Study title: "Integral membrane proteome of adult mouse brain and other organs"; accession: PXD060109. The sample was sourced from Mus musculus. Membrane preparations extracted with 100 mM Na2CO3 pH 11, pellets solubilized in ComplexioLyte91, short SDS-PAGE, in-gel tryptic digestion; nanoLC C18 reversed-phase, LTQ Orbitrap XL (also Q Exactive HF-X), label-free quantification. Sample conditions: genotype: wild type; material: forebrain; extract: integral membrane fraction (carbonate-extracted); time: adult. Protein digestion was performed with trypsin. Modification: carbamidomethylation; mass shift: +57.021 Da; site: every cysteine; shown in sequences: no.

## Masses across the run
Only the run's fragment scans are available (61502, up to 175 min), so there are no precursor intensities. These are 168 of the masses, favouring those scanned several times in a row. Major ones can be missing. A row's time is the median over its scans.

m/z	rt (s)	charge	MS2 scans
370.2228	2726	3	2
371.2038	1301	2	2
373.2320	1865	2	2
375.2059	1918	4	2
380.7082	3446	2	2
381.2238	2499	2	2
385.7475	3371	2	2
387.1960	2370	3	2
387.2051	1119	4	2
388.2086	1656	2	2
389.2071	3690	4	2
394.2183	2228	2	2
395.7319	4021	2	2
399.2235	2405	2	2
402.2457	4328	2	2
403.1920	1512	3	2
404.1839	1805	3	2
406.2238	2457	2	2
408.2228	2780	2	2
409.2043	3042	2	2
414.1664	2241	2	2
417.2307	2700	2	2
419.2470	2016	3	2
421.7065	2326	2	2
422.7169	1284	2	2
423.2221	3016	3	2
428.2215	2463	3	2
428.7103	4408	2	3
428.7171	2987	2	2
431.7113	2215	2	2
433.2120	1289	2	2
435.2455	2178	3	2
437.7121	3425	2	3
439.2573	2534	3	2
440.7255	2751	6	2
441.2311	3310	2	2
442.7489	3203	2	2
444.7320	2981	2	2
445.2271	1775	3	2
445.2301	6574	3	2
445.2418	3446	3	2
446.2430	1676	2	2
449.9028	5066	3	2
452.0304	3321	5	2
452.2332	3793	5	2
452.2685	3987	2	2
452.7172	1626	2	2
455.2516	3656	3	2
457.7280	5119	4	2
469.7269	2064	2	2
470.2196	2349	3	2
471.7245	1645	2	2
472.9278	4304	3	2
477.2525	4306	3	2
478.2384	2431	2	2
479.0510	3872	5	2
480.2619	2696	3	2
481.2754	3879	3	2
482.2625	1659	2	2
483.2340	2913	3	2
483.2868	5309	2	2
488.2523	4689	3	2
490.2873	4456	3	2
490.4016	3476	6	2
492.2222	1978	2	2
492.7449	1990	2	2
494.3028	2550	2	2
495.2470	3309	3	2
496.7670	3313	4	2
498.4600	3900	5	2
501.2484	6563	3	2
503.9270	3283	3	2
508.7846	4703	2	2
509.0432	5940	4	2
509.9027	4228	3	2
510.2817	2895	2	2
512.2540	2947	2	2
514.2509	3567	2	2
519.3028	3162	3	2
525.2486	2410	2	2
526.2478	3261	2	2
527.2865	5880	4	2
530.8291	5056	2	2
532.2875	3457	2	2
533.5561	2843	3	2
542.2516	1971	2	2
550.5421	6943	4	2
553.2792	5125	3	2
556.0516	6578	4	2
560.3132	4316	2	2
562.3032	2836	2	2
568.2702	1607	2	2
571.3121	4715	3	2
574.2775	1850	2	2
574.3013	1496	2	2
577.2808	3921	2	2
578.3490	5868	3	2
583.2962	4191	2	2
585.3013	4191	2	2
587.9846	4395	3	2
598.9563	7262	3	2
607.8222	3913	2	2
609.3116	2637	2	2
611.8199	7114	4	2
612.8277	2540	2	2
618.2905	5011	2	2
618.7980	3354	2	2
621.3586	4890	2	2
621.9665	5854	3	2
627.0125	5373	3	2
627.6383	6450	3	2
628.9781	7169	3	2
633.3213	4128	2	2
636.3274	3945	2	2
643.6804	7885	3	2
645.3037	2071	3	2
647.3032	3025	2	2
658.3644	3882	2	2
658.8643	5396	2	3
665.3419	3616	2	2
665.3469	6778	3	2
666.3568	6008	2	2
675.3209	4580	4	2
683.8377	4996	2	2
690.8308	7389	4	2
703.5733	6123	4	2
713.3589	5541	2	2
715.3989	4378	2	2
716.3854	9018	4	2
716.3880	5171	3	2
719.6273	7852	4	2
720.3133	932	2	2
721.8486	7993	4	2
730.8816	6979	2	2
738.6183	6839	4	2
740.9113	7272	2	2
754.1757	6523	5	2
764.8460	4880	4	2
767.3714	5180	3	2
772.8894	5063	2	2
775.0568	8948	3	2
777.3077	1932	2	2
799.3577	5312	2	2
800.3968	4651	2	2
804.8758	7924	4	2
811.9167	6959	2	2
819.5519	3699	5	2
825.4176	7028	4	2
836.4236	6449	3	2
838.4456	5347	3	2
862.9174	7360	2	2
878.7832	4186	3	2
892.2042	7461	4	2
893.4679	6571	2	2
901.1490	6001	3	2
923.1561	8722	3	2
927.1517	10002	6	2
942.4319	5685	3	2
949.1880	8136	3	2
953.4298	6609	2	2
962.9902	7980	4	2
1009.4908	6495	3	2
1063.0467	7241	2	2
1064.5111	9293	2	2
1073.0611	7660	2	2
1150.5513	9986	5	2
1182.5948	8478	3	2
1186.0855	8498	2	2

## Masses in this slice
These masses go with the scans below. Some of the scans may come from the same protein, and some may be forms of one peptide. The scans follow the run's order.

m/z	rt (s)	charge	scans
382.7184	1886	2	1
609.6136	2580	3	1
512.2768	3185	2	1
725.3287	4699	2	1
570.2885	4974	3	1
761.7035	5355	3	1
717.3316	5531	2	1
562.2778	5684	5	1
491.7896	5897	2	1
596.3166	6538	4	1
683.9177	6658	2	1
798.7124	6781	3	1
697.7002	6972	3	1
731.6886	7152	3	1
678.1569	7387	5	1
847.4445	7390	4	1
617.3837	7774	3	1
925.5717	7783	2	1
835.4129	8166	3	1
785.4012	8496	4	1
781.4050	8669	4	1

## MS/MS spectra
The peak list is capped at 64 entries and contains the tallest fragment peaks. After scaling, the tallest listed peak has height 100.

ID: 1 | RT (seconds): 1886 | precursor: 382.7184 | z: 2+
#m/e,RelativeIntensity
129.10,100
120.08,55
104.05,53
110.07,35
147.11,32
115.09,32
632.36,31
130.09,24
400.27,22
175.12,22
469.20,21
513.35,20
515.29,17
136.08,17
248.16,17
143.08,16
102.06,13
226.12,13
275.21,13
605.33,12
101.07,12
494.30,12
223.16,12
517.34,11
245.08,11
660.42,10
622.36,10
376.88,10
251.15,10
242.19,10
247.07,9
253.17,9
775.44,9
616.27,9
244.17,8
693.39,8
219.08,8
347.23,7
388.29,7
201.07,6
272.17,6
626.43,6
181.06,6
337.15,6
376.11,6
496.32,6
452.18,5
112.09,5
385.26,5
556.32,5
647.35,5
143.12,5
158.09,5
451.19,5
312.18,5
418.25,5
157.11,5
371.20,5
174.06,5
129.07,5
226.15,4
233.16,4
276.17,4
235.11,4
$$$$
Marked peaks:
y1	147.11
y2	248.16
y3	347.23
y4	494.30
y5	622.36
y6	693.39
b2	143.08
y1-18	129.10
y1-17	130.09
y5-17	605.33
a2	115.09
imm. Q	101.07
imm. F	120.08
Ranking:
- AAQFVTK (0.99)
Protein: Sortilin-related receptor (Sorl1, O88307)

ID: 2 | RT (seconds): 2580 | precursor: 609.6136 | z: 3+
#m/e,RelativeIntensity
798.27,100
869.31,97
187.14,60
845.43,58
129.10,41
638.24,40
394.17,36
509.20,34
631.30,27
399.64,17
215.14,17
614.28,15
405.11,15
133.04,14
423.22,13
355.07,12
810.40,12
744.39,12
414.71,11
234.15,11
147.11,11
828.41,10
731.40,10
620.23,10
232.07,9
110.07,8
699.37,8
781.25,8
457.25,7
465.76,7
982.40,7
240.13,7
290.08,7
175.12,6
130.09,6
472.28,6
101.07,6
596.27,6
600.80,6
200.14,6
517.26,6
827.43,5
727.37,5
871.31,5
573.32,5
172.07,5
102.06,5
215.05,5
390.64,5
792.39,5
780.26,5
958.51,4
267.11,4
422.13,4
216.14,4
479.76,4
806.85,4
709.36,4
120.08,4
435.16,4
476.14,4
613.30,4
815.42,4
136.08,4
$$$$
Marked peaks:
y1	147.11
y2	234.15
y3	394.17
y4	509.20
y5	638.24
y6	798.27
y6^2	399.64
y7	869.31
y7^2	435.16
y8	982.40
y14^2	806.85
b2	215.14
b4	472.28
b5	573.32
b7	731.40
b8	845.43
b8^2	423.22
b9	958.51
b9^2	479.76
y1-18	129.10
y1-17	130.09
y2-18	216.14
y5-18	620.23
y6-18	780.26
y6-17	781.25
y6-18^2	390.64
b8-18	827.43
b8-17	828.41
b8-17^2	414.71
a2	187.14
internal GN	172.07
internal AC	232.07
internal CE	290.08
internal CED	405.11
internal ACED	476.14
imm. E	102.06
imm. C(cam)	133.04
Ranking:
- TIKETTGNIACEDCSK (0.99)
Protein: Voltage-dependent calcium channel subunit alpha-2/delta-3 (Cacna2d3, Q9Z1L5)

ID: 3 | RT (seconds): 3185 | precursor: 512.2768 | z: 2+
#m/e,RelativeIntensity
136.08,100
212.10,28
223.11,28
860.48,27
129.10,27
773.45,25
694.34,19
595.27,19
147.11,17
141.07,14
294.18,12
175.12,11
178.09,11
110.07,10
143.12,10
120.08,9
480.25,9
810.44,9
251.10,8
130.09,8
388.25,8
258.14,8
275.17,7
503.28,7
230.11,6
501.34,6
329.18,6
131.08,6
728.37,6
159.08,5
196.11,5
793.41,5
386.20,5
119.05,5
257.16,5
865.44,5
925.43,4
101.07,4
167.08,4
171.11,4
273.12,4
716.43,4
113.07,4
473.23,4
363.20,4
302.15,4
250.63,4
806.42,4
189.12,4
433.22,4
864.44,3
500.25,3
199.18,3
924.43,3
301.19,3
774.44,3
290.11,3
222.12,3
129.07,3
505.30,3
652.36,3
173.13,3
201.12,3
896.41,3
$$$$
Marked peaks:
y1	147.11
y2	275.17
y3	388.25
y4	501.34
y6	716.43
y7	773.45
y8	860.48
b2	251.10
y1-18	129.10
y1-17	130.09
y2-18	257.16
y2-17	258.14
b3-18	290.11
a2	223.11
internal GSQ	273.12
internal SQL	329.18
internal GSQL	386.20
imm. Q	101.07
imm. Y	136.08
Ranking:
- YSGSQLLQK (0.99)
Protein: Voltage-dependent calcium channel subunit alpha-2/delta-3 (Cacna2d3, Q9Z1L5)

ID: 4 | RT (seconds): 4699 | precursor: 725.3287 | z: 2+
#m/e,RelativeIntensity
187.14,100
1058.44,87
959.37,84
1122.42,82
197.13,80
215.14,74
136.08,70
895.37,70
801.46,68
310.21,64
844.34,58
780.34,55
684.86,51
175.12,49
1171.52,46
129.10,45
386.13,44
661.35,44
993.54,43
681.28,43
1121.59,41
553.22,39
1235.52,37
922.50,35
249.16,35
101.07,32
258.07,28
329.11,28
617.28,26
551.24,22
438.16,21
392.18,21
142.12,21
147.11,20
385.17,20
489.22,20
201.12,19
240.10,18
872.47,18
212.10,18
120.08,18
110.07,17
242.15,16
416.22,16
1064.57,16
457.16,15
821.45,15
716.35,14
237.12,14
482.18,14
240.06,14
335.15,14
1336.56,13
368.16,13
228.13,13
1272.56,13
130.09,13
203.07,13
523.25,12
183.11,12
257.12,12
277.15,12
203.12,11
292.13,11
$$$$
Marked peaks:
y1	175.12
y2	335.15
y3	482.18
y4	553.22
y5	681.28
y6	844.34
y7	959.37
y8	1122.42
y9	1235.52
y10	1336.56
b2	215.14
y4-64	489.22
y5-64	617.28
y6-64	780.34
y7-64	895.37
y8-64	1058.44
y9-64	1171.52
y10-64	1272.56
b2-18	197.13
b3-18	310.21
a2	187.14
internal LYD	392.18
imm. Q	101.07
imm. Y	136.08
Ranking:
- ITLYDYQAM[Oxidation]CR (0.99)
Protein: Voltage-dependent calcium channel subunit alpha-2/delta-3 (Cacna2d3, Q9Z1L5)

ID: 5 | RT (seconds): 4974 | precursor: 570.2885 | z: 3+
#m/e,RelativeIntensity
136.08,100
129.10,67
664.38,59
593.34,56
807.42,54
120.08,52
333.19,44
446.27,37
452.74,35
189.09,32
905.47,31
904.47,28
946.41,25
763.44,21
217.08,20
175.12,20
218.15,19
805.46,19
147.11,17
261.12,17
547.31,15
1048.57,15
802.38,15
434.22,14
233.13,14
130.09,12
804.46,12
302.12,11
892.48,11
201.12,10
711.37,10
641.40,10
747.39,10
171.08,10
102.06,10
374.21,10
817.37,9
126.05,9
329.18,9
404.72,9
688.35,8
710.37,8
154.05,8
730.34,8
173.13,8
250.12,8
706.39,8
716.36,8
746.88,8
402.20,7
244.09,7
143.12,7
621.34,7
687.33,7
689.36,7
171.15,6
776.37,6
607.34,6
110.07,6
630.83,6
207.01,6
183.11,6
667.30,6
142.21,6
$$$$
Marked peaks:
y1	175.12
y3	333.19
y4	446.27
y5	593.34
y6	664.38
y7	763.44
y8	892.48
y10	1048.57
y14^2	746.88
b2	217.08
b8	817.37
b9	946.41
a2	189.09
imm. E	102.06
imm. F	120.08
y14^2+i	747.39
Ranking:
- SENSDKGVEVAFLGTR (0.99)
Protein: Voltage-dependent calcium channel subunit alpha-2/delta-3 (Cacna2d3, Q9Z1L5)
Looks chimeric with: VKVTVNYPPYISEAK (3+), giving y1 147.11, y2 218.15, y4 434.22, y5 547.31, b6 641.40, y6 710.37, b7 804.46, y7 807.42, y8 904.47

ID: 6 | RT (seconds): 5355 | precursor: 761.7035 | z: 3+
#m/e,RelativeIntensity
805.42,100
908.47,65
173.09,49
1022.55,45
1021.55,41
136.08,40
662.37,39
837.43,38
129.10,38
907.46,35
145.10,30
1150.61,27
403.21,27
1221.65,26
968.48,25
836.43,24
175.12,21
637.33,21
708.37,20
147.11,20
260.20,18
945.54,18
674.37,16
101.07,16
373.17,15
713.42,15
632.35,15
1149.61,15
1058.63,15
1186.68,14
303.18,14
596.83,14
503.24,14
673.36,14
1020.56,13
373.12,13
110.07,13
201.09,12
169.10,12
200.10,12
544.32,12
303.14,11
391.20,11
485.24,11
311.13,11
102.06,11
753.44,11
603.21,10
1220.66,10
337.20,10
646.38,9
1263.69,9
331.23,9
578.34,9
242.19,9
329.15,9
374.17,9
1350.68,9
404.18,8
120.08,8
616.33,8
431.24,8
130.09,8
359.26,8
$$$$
Marked peaks:
y1	175.12
y3	391.20
y5	637.33
y6	708.37
y7	805.42
y7^2	403.21
y8	968.48
b2	242.19
b6	713.42
y3-17	374.17
internal PCD	373.12
internal PCDTE	603.21
imm. Q	101.07
imm. E	102.06
imm. F	120.08
imm. Y	136.08
Ranking:
- LKQTLEPCDTEYPAFVSER (0.90)
Protein: Voltage-dependent calcium channel subunit alpha-2/delta-3 (Cacna2d3, Q9Z1L5)
Looks chimeric with: KAHQLWLSVEALK (2+), giving y1 147.11, y2 260.20, y3 331.23, b3 337.20, b5 578.34, y6 646.38, y8 945.54, y9 1058.63, y10 1186.68, b11 1263.69

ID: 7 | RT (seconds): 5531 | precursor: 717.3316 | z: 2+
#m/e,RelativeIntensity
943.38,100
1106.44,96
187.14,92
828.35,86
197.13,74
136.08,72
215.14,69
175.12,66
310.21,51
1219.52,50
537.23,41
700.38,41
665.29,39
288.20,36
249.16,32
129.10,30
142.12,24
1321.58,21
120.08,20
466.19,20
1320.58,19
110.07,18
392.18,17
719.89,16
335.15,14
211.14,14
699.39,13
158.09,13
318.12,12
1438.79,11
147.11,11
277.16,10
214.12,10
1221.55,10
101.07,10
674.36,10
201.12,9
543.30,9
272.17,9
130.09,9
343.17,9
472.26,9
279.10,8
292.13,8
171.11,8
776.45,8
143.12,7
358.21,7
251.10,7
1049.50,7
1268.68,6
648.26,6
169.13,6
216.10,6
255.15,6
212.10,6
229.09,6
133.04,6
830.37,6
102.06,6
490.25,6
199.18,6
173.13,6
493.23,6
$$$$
Relative to scan 4, the neutral mass is about 15.99 Da lighter. Recurring here: that scan's b2, y1 and y2. Moved by the same mass: that scan's y3 to 466.19, y4 to 537.23, y5 to 665.29, y6 to 828.35, y7 to 943.38.
Marked peaks:
y1	175.12
y2	335.15
y3	466.19
y4	537.23
y5	665.29
y6	828.35
y7	943.38
y8	1106.44
y9	1219.52
b2	215.14
y1-17	158.09
y2-17	318.12
y5-17	648.26
b2-18	197.13
b3-18	310.21
a2	187.14
internal LY-28	249.16
internal YD-28	251.10
internal LY	277.16
internal YD	279.10
internal YQ	292.13
internal LYD	392.18
internal TLYD	493.23
imm. Q	101.07
imm. C(cam)	133.04
imm. Y	136.08
Ranking:
- ITLYDYQAMCR (0.99)
Protein: Voltage-dependent calcium channel subunit alpha-2/delta-3 (Cacna2d3, Q9Z1L5)

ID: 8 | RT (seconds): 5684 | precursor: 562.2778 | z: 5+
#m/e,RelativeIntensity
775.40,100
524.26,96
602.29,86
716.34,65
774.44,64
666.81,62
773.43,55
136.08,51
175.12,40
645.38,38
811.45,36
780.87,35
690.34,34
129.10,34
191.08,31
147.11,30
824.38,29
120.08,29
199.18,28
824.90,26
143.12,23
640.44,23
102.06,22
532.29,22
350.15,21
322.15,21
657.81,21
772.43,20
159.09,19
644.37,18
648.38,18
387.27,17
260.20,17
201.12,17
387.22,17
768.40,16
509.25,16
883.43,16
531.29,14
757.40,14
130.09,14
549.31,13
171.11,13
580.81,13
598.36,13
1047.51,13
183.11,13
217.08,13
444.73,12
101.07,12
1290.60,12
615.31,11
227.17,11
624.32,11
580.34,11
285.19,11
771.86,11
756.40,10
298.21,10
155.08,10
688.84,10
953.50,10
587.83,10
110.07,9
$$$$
Marked peaks:
y1	175.12
y3	387.27
y6	773.43
y6^2	387.22
y7^2	444.73
y8^2	509.25
y9^2	602.29
y10^2	666.81
y11^2	716.34
y12^2	780.87
y13^2	824.38
b9	1047.51
b9^2	524.26
b10^2	580.81
b11^2	624.32
b12^2	688.84
y6-17	756.40
y10-18^2	657.81
y12-18^2	771.86
b11-18^2	615.31
internal LS-18	183.11
internal LS	201.12
internal SE	217.08
imm. E	102.06
imm. Y	136.08
imm. W	159.09
Ranking:
- RKPNYSSVDLSEVEWEDRDDVLR (0.99)
Protein: Voltage-dependent calcium channel subunit alpha-2/delta-3 (Cacna2d3, Q9Z1L5)

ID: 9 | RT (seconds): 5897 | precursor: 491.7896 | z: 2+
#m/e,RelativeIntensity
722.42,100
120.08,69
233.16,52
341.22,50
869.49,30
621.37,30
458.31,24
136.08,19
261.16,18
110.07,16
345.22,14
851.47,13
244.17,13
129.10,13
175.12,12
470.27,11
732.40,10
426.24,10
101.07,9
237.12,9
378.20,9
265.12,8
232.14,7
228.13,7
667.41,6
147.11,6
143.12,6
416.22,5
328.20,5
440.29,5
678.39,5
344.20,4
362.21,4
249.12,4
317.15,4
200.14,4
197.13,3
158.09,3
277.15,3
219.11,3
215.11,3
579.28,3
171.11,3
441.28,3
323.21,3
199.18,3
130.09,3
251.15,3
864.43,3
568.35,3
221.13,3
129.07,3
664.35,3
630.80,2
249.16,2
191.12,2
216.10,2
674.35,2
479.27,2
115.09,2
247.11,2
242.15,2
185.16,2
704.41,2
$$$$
Marked peaks:
y1	175.12
y2	232.14
y3	345.22
y4	458.31
y5	621.37
y6	722.42
y7	869.49
b2	261.16
b3	362.21
y1-17	158.09
y2-17	215.11
y3-17	328.20
y4-17	441.28
y6-18	704.41
y7-18	851.47
y7-18^2	426.24
b3-18	344.20
a2	233.16
internal IG-28	143.12
internal IG	171.11
internal FT-28	221.13
internal TY-28	237.12
internal TY-18	247.11
internal FT	249.12
internal YL-28	249.16
internal TY	265.12
internal YL	277.15
internal TYL	378.20
imm. F	120.08
imm. Y	136.08
Ranking:
- IFTYLIGR (0.99)
Protein: Voltage-dependent calcium channel subunit alpha-2/delta-3 (Cacna2d3, Q9Z1L5)

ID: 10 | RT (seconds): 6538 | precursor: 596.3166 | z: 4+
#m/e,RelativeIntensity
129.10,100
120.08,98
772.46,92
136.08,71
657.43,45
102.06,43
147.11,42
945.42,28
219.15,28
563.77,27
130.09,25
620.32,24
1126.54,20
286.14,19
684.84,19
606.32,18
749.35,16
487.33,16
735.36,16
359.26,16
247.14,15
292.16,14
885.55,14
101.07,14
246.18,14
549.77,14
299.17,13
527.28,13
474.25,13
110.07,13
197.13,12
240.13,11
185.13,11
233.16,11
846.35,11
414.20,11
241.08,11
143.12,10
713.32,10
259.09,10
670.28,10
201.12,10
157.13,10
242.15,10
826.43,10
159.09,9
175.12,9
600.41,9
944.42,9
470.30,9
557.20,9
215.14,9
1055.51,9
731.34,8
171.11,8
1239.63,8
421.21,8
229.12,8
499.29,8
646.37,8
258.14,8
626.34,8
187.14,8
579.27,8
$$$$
Marked peaks:
y1	147.11
y2	246.18
y3	359.26
y4	487.33
y5	600.41
y6	657.43
y7	772.46
y8	885.55
b2	292.16
b3	421.21
b5	713.32
b8	1055.51
b9	1126.54
b9^2	563.77
b10	1239.63
b10^2	620.32
b11^2	684.84
b12^2	749.35
y1-18	129.10
y1-17	130.09
y4-17	470.30
internal VA-28	143.12
internal AI-28	157.13
internal VA	171.11
internal AI	185.13
internal ID-28	201.12
internal ID	229.12
internal KE-18	240.13
internal EE-18	241.08
internal LQ	242.15
internal KE	258.14
internal EE	259.09
internal DVA	286.14
internal GLQ	299.17
internal DGLQ	414.20
imm. Q	101.07
imm. E	102.06
imm. Y	136.08
Ranking:
- YKEYEKDVAIEEIDGLQLVK (0.99)
Protein: Voltage-dependent calcium channel subunit alpha-2/delta-3 (Cacna2d3, Q9Z1L5)

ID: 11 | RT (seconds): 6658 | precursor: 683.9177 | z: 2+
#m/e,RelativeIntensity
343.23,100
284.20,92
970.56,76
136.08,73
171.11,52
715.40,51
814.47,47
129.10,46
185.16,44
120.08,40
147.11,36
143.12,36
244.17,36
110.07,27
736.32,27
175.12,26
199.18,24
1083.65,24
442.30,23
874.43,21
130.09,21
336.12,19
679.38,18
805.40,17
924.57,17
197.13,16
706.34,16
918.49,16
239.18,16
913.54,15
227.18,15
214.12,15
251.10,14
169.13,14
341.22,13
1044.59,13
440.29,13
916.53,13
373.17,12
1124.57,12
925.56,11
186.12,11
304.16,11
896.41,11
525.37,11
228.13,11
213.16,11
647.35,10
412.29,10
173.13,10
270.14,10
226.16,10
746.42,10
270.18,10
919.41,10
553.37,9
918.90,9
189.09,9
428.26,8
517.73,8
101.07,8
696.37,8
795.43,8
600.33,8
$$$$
Marked peaks:
y1	147.11
y3	343.23
y4	442.30
y7	715.40
y8	814.47
y9	913.54
y10	970.56
y11	1083.65
b2	171.11
b3	284.20
b6	553.37
y1-18	129.10
y1-17	130.09
a2	143.12
a6	525.37
internal VP-28	169.13
internal VP	197.13
internal IL-28	199.18
internal IL	227.18
internal LGV	270.18
internal VGTD	373.17
Ranking:
- GILLGVVGTDVPVK (0.98)
Protein: Voltage-dependent calcium channel subunit alpha-2/delta-3 (Cacna2d3, Q9Z1L5)

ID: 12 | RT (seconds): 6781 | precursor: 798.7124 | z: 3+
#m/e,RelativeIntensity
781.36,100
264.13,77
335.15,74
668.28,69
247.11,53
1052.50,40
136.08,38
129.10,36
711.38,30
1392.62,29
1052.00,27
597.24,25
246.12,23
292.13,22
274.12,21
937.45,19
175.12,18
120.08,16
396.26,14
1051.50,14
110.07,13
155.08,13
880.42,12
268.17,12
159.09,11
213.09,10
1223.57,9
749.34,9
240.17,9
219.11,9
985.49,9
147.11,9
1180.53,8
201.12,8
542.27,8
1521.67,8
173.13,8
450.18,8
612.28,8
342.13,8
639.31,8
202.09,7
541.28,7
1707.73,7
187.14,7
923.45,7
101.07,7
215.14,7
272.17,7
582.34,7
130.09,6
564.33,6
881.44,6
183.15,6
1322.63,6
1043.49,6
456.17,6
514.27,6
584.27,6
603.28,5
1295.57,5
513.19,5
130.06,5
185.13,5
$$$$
Marked peaks:
y1	175.12
y2	335.15
y3	450.18
y4	597.24
y5	668.28
y6	781.36
y7	880.42
y8	937.45
y9	1051.50
y10	1180.53
y11	1295.57
y12	1392.62
y13	1521.67
y14	1707.73
y18^2	1052.00
b2	292.13
y18-17^2	1043.49
b2-18	274.12
b5-18	541.28
b13-17^2	749.34
a1	101.07
a2	264.13
internal PG	155.08
internal IA	185.13
internal PD	213.09
internal AF	219.11
internal PGI	268.17
internal EPD	342.13
internal PGIK	396.26
internal PDEN	456.17
internal PDENG	513.19
internal PGIKW	582.34
internal PGIKWE	711.38
imm. F	120.08
imm. Y	136.08
imm. W	159.09
y18^2+i	1052.50
Ranking:
- QYPGIKWEPDENGVIAFDCR (0.99)
Protein: Voltage-dependent calcium channel subunit alpha-2/delta-3 (Cacna2d3, Q9Z1L5)

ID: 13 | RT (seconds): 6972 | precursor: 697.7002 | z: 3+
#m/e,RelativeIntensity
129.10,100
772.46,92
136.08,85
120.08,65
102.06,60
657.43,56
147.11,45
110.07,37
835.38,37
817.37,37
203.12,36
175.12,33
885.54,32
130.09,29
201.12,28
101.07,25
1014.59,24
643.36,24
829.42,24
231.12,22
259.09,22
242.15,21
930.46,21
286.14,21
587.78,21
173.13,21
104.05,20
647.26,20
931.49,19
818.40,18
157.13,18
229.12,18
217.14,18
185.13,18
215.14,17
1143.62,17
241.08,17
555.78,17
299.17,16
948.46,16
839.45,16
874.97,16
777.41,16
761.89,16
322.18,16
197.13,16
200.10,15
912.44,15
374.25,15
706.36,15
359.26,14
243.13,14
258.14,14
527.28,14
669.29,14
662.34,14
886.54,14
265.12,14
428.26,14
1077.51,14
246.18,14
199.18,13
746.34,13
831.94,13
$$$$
Relative to scan 10, the neutral mass is about 291.16 Da lighter. Shared peaks include that scan's y1, y2, y3, y6, y7 and y8. Shifted by that mass: that scan's b9 to 835.38 (b7 here), b10 to 948.46 (b8 here).
Marked peaks:
y1	147.11
y2	246.18
y3	359.26
y6	657.43
y7	772.46
y8	885.54
y9	1014.59
y10	1143.62
b7	835.38
b8	948.46
b9	1077.51
b13^2	746.34
y1-18	129.10
y1-17	130.09
b5-18	647.26
b7-18	817.37
b8-18	930.46
a1	102.06
a2	265.12
internal DVA	286.14
internal GLQ	299.17
imm. Q	101.07
imm. Y	136.08
Ranking:
- EYEKDVAIEEIDGLQLVK (0.95)
Protein: Voltage-dependent calcium channel subunit alpha-2/delta-3 (Cacna2d3, Q9Z1L5)

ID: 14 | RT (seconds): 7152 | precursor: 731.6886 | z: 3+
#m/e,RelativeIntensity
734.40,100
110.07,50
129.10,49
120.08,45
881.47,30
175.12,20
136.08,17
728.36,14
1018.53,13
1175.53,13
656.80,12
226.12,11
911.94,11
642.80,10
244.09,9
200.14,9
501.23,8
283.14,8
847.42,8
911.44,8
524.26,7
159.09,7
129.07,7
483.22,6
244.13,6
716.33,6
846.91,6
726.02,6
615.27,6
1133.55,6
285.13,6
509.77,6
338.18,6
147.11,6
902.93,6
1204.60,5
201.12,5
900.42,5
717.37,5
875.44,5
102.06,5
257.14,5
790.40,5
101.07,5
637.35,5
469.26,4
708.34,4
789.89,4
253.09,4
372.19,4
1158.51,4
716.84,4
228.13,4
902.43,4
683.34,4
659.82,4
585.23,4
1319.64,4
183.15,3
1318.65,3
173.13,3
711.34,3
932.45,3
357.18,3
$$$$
Marked peaks:
y1	175.12
y2	338.18
y3	524.26
y4	637.35
y5	734.40
y6	881.47
y7	1018.53
y7^2	509.77
y8	1133.55
y9	1204.60
y10^2	659.82
y12^2	789.89
y13^2	846.91
y14^2	911.44
b2	129.07
b3	244.09
b4	372.19
b5	501.23
b6	615.27
b7	728.36
b11	1175.53
b12^2	656.80
y5-17	717.37
y14-18^2	902.43
y14-17^2	902.93
b5-18	483.22
b7-17	711.34
b11-17	1158.51
a2	101.07
prec-17^3	726.02
internal NI-28	200.14
internal NI	228.13
internal DK	244.13
internal DH	253.09
internal HF-28	257.14
internal HF	285.13
internal ENI	357.18
imm. E	102.06
imm. H	110.07
imm. F	120.08
imm. Y	136.08
imm. W	159.09
y12^2+i	790.40
y13^2+i	847.42
y14^2+i	911.94
Ranking:
- AGDKENIFNADHFPLWYR (0.99)
Protein: Voltage-dependent calcium channel subunit alpha-2/delta-3 (Cacna2d3, Q9Z1L5)

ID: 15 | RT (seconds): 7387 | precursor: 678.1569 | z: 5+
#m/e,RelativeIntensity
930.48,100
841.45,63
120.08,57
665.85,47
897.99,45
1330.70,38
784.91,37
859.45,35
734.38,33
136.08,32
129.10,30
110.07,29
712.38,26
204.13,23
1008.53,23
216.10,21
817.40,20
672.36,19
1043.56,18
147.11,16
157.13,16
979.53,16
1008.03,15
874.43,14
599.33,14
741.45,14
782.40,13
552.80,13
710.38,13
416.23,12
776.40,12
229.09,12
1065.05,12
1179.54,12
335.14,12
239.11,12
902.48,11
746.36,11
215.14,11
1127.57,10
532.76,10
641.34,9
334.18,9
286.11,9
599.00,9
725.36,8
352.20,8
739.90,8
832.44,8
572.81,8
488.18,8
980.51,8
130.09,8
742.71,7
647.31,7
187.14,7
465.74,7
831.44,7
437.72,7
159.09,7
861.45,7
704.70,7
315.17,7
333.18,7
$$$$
Marked peaks:
y1	147.11
y2	204.13
y3	333.18
y9^2	552.80
y11	1330.70
y11^2	665.85
y12^2	734.38
y13^2	784.91
y14^2	841.45
y15^2	897.99
y15^3	599.00
y16^2	979.53
y17^2	1008.03
y17^3	672.36
y18^2	1065.05
y18^3	710.38
b6	641.34
b7	712.38
b8	859.45
b9	930.48
b9^2	465.74
b10	1043.56
b11^2	572.81
y1-18	129.10
y1-17	130.09
y3-18	315.17
y7-18	817.40
y13-17^2	776.40
y14-18^2	832.44
internal IT-28	187.14
internal IT	215.14
internal TN	216.10
internal NN	229.09
internal TH	239.11
internal NNG	286.11
internal NGY	335.14
internal LTH	352.20
imm. H	110.07
imm. F	120.08
imm. Y	136.08
y15^3+i	599.33
y17^2+i	1008.53
Ranking:
- LGIHGYAFAITNNGYILTHPELRPLYEEGK (0.99)
Protein: Voltage-dependent calcium channel subunit alpha-2/delta-3 (Cacna2d3, Q9Z1L5)

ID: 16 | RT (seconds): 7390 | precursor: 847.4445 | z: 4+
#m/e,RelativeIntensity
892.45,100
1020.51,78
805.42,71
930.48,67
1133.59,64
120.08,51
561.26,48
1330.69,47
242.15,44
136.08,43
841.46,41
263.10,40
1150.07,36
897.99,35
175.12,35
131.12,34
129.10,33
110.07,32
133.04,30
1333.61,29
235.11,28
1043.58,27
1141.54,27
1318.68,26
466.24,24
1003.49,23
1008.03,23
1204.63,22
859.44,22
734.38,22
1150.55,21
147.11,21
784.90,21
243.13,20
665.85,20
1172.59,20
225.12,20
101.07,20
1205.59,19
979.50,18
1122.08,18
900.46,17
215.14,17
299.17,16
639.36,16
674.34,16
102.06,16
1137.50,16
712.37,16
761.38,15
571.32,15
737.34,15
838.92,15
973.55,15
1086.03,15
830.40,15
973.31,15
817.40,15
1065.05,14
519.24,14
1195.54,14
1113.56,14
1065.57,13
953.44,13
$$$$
The same neutral mass as scan 15, in a different charge state and at about the same time. Shared peaks include that scan's y11, y11^2, y12^2, y13^2, y14^2, y15^2, y17^2 and y18^2.
Marked peaks:
y1	147.11
y11	1330.69
y11^2	665.85
y12^2	734.38
y13^2	784.90
y14^2	841.46
y15^2	897.99
y17^2	1008.03
y18^2	1065.05
y19^2	1122.08
y20^2	1172.59
y23^3	892.45
b7	712.37
b8	859.44
b9	930.48
y1-18	129.10
y7-18	817.40
y19-17^2	1113.56
b19-17^2	1020.51
internal IT	215.14
internal EL-18	225.12
internal YA	235.11
internal EL	243.13
imm. E	102.06
imm. H	110.07
imm. F	120.08
imm. Y	136.08
Ranking:
- LGIHGYAFAITNNGYILTHPELRPLYEEGK (0.90)
Protein: Voltage-dependent calcium channel subunit alpha-2/delta-3 (Cacna2d3, Q9Z1L5)

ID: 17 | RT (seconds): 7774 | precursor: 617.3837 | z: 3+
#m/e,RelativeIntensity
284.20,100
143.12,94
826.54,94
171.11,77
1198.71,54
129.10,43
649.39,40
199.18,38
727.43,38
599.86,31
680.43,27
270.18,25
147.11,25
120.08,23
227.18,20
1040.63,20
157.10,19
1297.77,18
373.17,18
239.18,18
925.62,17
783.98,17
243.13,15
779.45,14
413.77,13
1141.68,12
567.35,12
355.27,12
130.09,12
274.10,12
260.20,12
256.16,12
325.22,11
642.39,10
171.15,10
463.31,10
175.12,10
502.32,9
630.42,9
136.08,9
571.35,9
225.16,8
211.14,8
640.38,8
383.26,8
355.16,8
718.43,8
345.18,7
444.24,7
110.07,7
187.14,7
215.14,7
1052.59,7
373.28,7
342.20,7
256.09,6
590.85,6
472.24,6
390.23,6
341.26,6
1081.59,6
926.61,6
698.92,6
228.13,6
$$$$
Relative to scan 11, this peptide measures about 483.31 Da heavier. The peaks in common include that scan's b2, b3 and y1. Shifted by that mass: that scan's y3 to 826.54 (y7 here), y4 to 925.62 (y8 here), y7 to 1198.71 (y11 here), y8 to 1297.77 (y12 here).
Marked peaks:
y1	147.11
y2	260.20
y3	373.28
y3^2	187.14
y4	502.32
y5	630.42
y7	826.54
y7^2	413.77
y8	925.62
y8^2	463.31
y9	1040.63
y10	1141.68
y10^2	571.35
y11	1198.71
y11^2	599.86
y12	1297.77
y12^2	649.39
y13^2	698.92
y14^2	727.43
y15^2	783.98
b2	171.11
b3	284.20
y1-18	129.10
y1-17	130.09
y3-18	355.27
y11-18^2	590.85
y12-18^2	640.38
y14-18^2	718.43
a2	143.12
internal GV	157.10
internal IL-28	199.18
internal EL-28	215.14
internal IL	227.18
internal EL	243.13
internal GTD-18	256.09
internal GVV	256.16
internal LGV	270.18
internal GTD	274.10
internal PVK	325.22
internal VGTD	373.17
internal LLGV	383.26
internal PVKEL	567.35
internal PVKELL	680.43
Ranking:
- GILLGVVGTDVPVKELLK (0.99)
Protein: Voltage-dependent calcium channel subunit alpha-2/delta-3 (Cacna2d3, Q9Z1L5)

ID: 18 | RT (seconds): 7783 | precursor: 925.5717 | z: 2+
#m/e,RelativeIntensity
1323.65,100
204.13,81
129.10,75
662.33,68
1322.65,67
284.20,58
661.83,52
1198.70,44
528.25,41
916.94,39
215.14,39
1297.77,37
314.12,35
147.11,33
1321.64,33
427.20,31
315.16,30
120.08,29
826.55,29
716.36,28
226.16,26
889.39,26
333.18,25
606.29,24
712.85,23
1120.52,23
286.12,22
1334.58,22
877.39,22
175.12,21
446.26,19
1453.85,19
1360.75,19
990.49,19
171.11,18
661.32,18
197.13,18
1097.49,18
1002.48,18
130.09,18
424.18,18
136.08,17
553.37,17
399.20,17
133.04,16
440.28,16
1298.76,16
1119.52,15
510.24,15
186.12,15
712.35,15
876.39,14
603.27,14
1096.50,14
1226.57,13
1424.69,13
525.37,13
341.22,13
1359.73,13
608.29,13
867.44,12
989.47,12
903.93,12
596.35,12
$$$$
The same neutral mass as scan 17, at another charge and at about the same time. Recurring here: scan 17's b2, b3, y1, y7, y11 and y12.
Marked peaks:
y1	147.11
y7	826.55
y11	1198.70
y12	1297.77
y14	1453.85
b2	171.11
b3	284.20
b6	553.37
y1-18	129.10
y1-17	130.09
a6	525.37
Ranking:
- GILLGVVGTDVPVKELLK (0.90)
Protein: Voltage-dependent calcium channel subunit alpha-2/delta-3 (Cacna2d3, Q9Z1L5)

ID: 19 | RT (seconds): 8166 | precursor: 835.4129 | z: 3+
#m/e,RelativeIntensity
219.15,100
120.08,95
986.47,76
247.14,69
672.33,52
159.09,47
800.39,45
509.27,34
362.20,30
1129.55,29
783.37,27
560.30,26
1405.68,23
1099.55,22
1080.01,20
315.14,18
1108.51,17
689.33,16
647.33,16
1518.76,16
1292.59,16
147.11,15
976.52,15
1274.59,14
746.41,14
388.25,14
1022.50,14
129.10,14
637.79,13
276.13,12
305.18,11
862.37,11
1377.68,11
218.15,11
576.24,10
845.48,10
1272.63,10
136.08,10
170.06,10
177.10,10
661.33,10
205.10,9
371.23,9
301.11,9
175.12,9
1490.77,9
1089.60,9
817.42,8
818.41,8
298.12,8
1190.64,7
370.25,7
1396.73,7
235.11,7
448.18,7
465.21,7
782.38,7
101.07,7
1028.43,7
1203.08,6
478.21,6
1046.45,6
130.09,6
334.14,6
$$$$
Marked peaks:
y1	147.11
y2	218.15
y3	305.18
y4	362.20
y5	509.27
y6	672.33
y7	800.39
y8	986.47
y9	1099.55
y12	1396.73
y17^2	1022.50
y18^2	1080.01
y19^2	1129.55
y20^2	1203.08
b2	247.14
b9	1108.51
b11	1292.59
b12	1405.68
b13	1518.76
y1-18	129.10
y1-17	130.09
y7-18	782.38
y7-17	783.37
b11-18	1274.59
b11-18^2	637.79
a2	219.15
a12	1377.68
a13	1490.77
internal WQ	315.14
internal WQY	478.21
imm. Q	101.07
imm. F	120.08
imm. Y	136.08
imm. W	159.09
Ranking:
- VFVDNFDRDPSLIWQYFGSAK (0.99)
Protein: Voltage-dependent calcium channel subunit alpha-2/delta-3 (Cacna2d3, Q9Z1L5)
Looks chimeric with: GFEFTLMVVGESGLGK (2+), giving b2 205.10, b3 334.14, y7 647.33, y8 746.41, y9 845.48, y10 976.52, y11 1089.60, y12 1190.64

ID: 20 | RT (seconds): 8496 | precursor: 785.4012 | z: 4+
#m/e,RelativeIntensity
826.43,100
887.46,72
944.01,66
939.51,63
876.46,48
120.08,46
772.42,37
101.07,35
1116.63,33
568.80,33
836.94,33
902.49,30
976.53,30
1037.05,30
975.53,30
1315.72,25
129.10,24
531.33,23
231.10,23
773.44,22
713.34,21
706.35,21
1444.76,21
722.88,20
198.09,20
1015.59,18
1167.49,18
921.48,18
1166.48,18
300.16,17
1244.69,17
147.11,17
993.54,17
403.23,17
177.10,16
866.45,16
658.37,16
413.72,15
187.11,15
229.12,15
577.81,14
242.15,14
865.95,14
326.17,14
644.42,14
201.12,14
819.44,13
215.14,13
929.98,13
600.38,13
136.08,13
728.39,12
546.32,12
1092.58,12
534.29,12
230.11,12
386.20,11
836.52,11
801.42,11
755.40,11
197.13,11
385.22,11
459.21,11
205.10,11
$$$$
Marked peaks:
y1	147.11
y5	600.38
y13^2	801.42
y14^2	865.95
y15^2	929.98
b2	205.10
y1-18	129.10
a2	177.10
imm. Q	101.07
imm. F	120.08
imm. Y	136.08
y14^2+i	866.45
Ranking:
- GFFTQISTLADVQENVM[Oxidation]EYLHVLSRPK (0.90)
Protein: Voltage-dependent calcium channel subunit alpha-2/delta-3 (Cacna2d3, Q9Z1L5)
Looks chimeric with: APAKTEDLIQSVLTEVEAQTIEELKQQK (4+), giving y3 403.23, y4 531.33, b7 713.34, b8 826.43, y7 902.49, b9 939.51, y9 1116.63, y10 1244.69, y11 1315.72, y12 1444.76

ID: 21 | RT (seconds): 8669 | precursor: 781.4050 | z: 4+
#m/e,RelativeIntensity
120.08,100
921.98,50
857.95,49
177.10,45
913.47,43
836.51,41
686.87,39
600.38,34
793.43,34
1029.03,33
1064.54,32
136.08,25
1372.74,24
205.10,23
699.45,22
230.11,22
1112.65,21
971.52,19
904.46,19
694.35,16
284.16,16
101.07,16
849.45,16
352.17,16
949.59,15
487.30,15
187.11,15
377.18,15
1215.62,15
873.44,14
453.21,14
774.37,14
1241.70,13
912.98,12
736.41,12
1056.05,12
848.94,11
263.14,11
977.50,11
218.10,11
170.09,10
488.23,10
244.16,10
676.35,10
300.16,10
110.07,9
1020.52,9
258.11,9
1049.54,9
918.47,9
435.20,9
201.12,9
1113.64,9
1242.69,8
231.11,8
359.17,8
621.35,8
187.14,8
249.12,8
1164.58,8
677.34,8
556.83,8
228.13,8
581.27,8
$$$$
Relative to scan 20, this peptide measures about 15.98 Da lighter. The peaks in common include scan 20's b2 and y5. Shifted by that mass, divided by the ion's charge: scan 20's y13^2 to 793.43, y14^2 to 857.95, y15^2 to 921.98.
Marked peaks:
y2	244.16
y4	487.30
y5	600.38
y6	699.45
y7	836.51
y8	949.59
y9	1112.65
y9^2	556.83
y10	1241.70
y10^2	621.35
y11	1372.74
y11^2	686.87
y12^2	736.41
y13^2	793.43
y14^2	857.95
y15^2	921.98
y16^2	971.52
y17^2	1029.03
y18^2	1064.54
b2	205.10
b3	352.17
b4	453.21
b5	581.27
b6	694.35
y14-18^2	848.94
y14-17^2	849.45
y15-18^2	912.98
y15-17^2	913.47
y17-17^2	1020.52
b4-18	435.20
b6-18	676.35
b9-18	977.50
b10-17	1049.54
a2	177.10
internal IS	201.12
internal VQ	228.13
internal TQ	230.11
internal VM	231.11
internal FT	249.12
internal QE	258.11
internal LAD	300.16
internal FTQ-18	359.17
internal FTQ	377.18
imm. Q	101.07
imm. H	110.07
imm. F	120.08
imm. Y	136.08
Ranking:
- GFFTQISTLADVQENVMEYLHVLSRPK (0.99)
Protein: Voltage-dependent calcium channel subunit alpha-2/delta-3 (Cacna2d3, Q9Z1L5)

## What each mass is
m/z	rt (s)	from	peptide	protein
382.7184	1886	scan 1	AAQFVTK	Sorl1
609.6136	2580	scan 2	TIKETTGNIACEDCSK	Cacna2d3
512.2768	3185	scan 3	YSGSQLLQK	Cacna2d3
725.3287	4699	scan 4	ITLYDYQAM[Oxidation]CR	Cacna2d3
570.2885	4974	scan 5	SENSDKGVEVAFLGTR	Cacna2d3
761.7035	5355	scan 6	LKQTLEPCDTEYPAFVSER	Cacna2d3
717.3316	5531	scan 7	ITLYDYQAMCR	Cacna2d3
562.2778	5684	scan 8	RKPNYSSVDLSEVEWEDRDDVLR	Cacna2d3
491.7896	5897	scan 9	IFTYLIGR	Cacna2d3
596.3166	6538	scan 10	YKEYEKDVAIEEIDGLQLVK	Cacna2d3
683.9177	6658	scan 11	GILLGVVGTDVPVK	Cacna2d3
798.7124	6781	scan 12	QYPGIKWEPDENGVIAFDCR	Cacna2d3
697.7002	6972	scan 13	EYEKDVAIEEIDGLQLVK	Cacna2d3
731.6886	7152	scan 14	AGDKENIFNADHFPLWYR	Cacna2d3
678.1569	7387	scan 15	LGIHGYAFAITNNGYILTHPELRPLYEEGK	Cacna2d3
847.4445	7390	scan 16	LGIHGYAFAITNNGYILTHPELRPLYEEGK	Cacna2d3
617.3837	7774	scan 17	GILLGVVGTDVPVKELLK	Cacna2d3
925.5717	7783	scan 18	GILLGVVGTDVPVKELLK	Cacna2d3
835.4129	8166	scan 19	VFVDNFDRDPSLIWQYFGSAK	Cacna2d3
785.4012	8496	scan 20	GFFTQISTLADVQENVM[Oxidation]EYLHVLSRPK	Cacna2d3
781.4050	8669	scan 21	GFFTQISTLADVQENVMEYLHVLSRPK	Cacna2d3

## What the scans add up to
- Scans 2, 3, 4, 5, 6, 7, 8, 9, 10, 11, 12, 13, 14, 15, 16, 17, 18, 19, 20 and 21: 16 peptides of Voltage-dependent calcium channel subunit alpha-2/delta-3 (Cacna2d3, Q9Z1L5). These scans cover residues 60-68, 70-89, 198-218, 223-242, 392-399, 416-442, 494-511, 518-547, 550-572, 716-731, 754-771, 898-908 and 962-996 of its 1091 residues.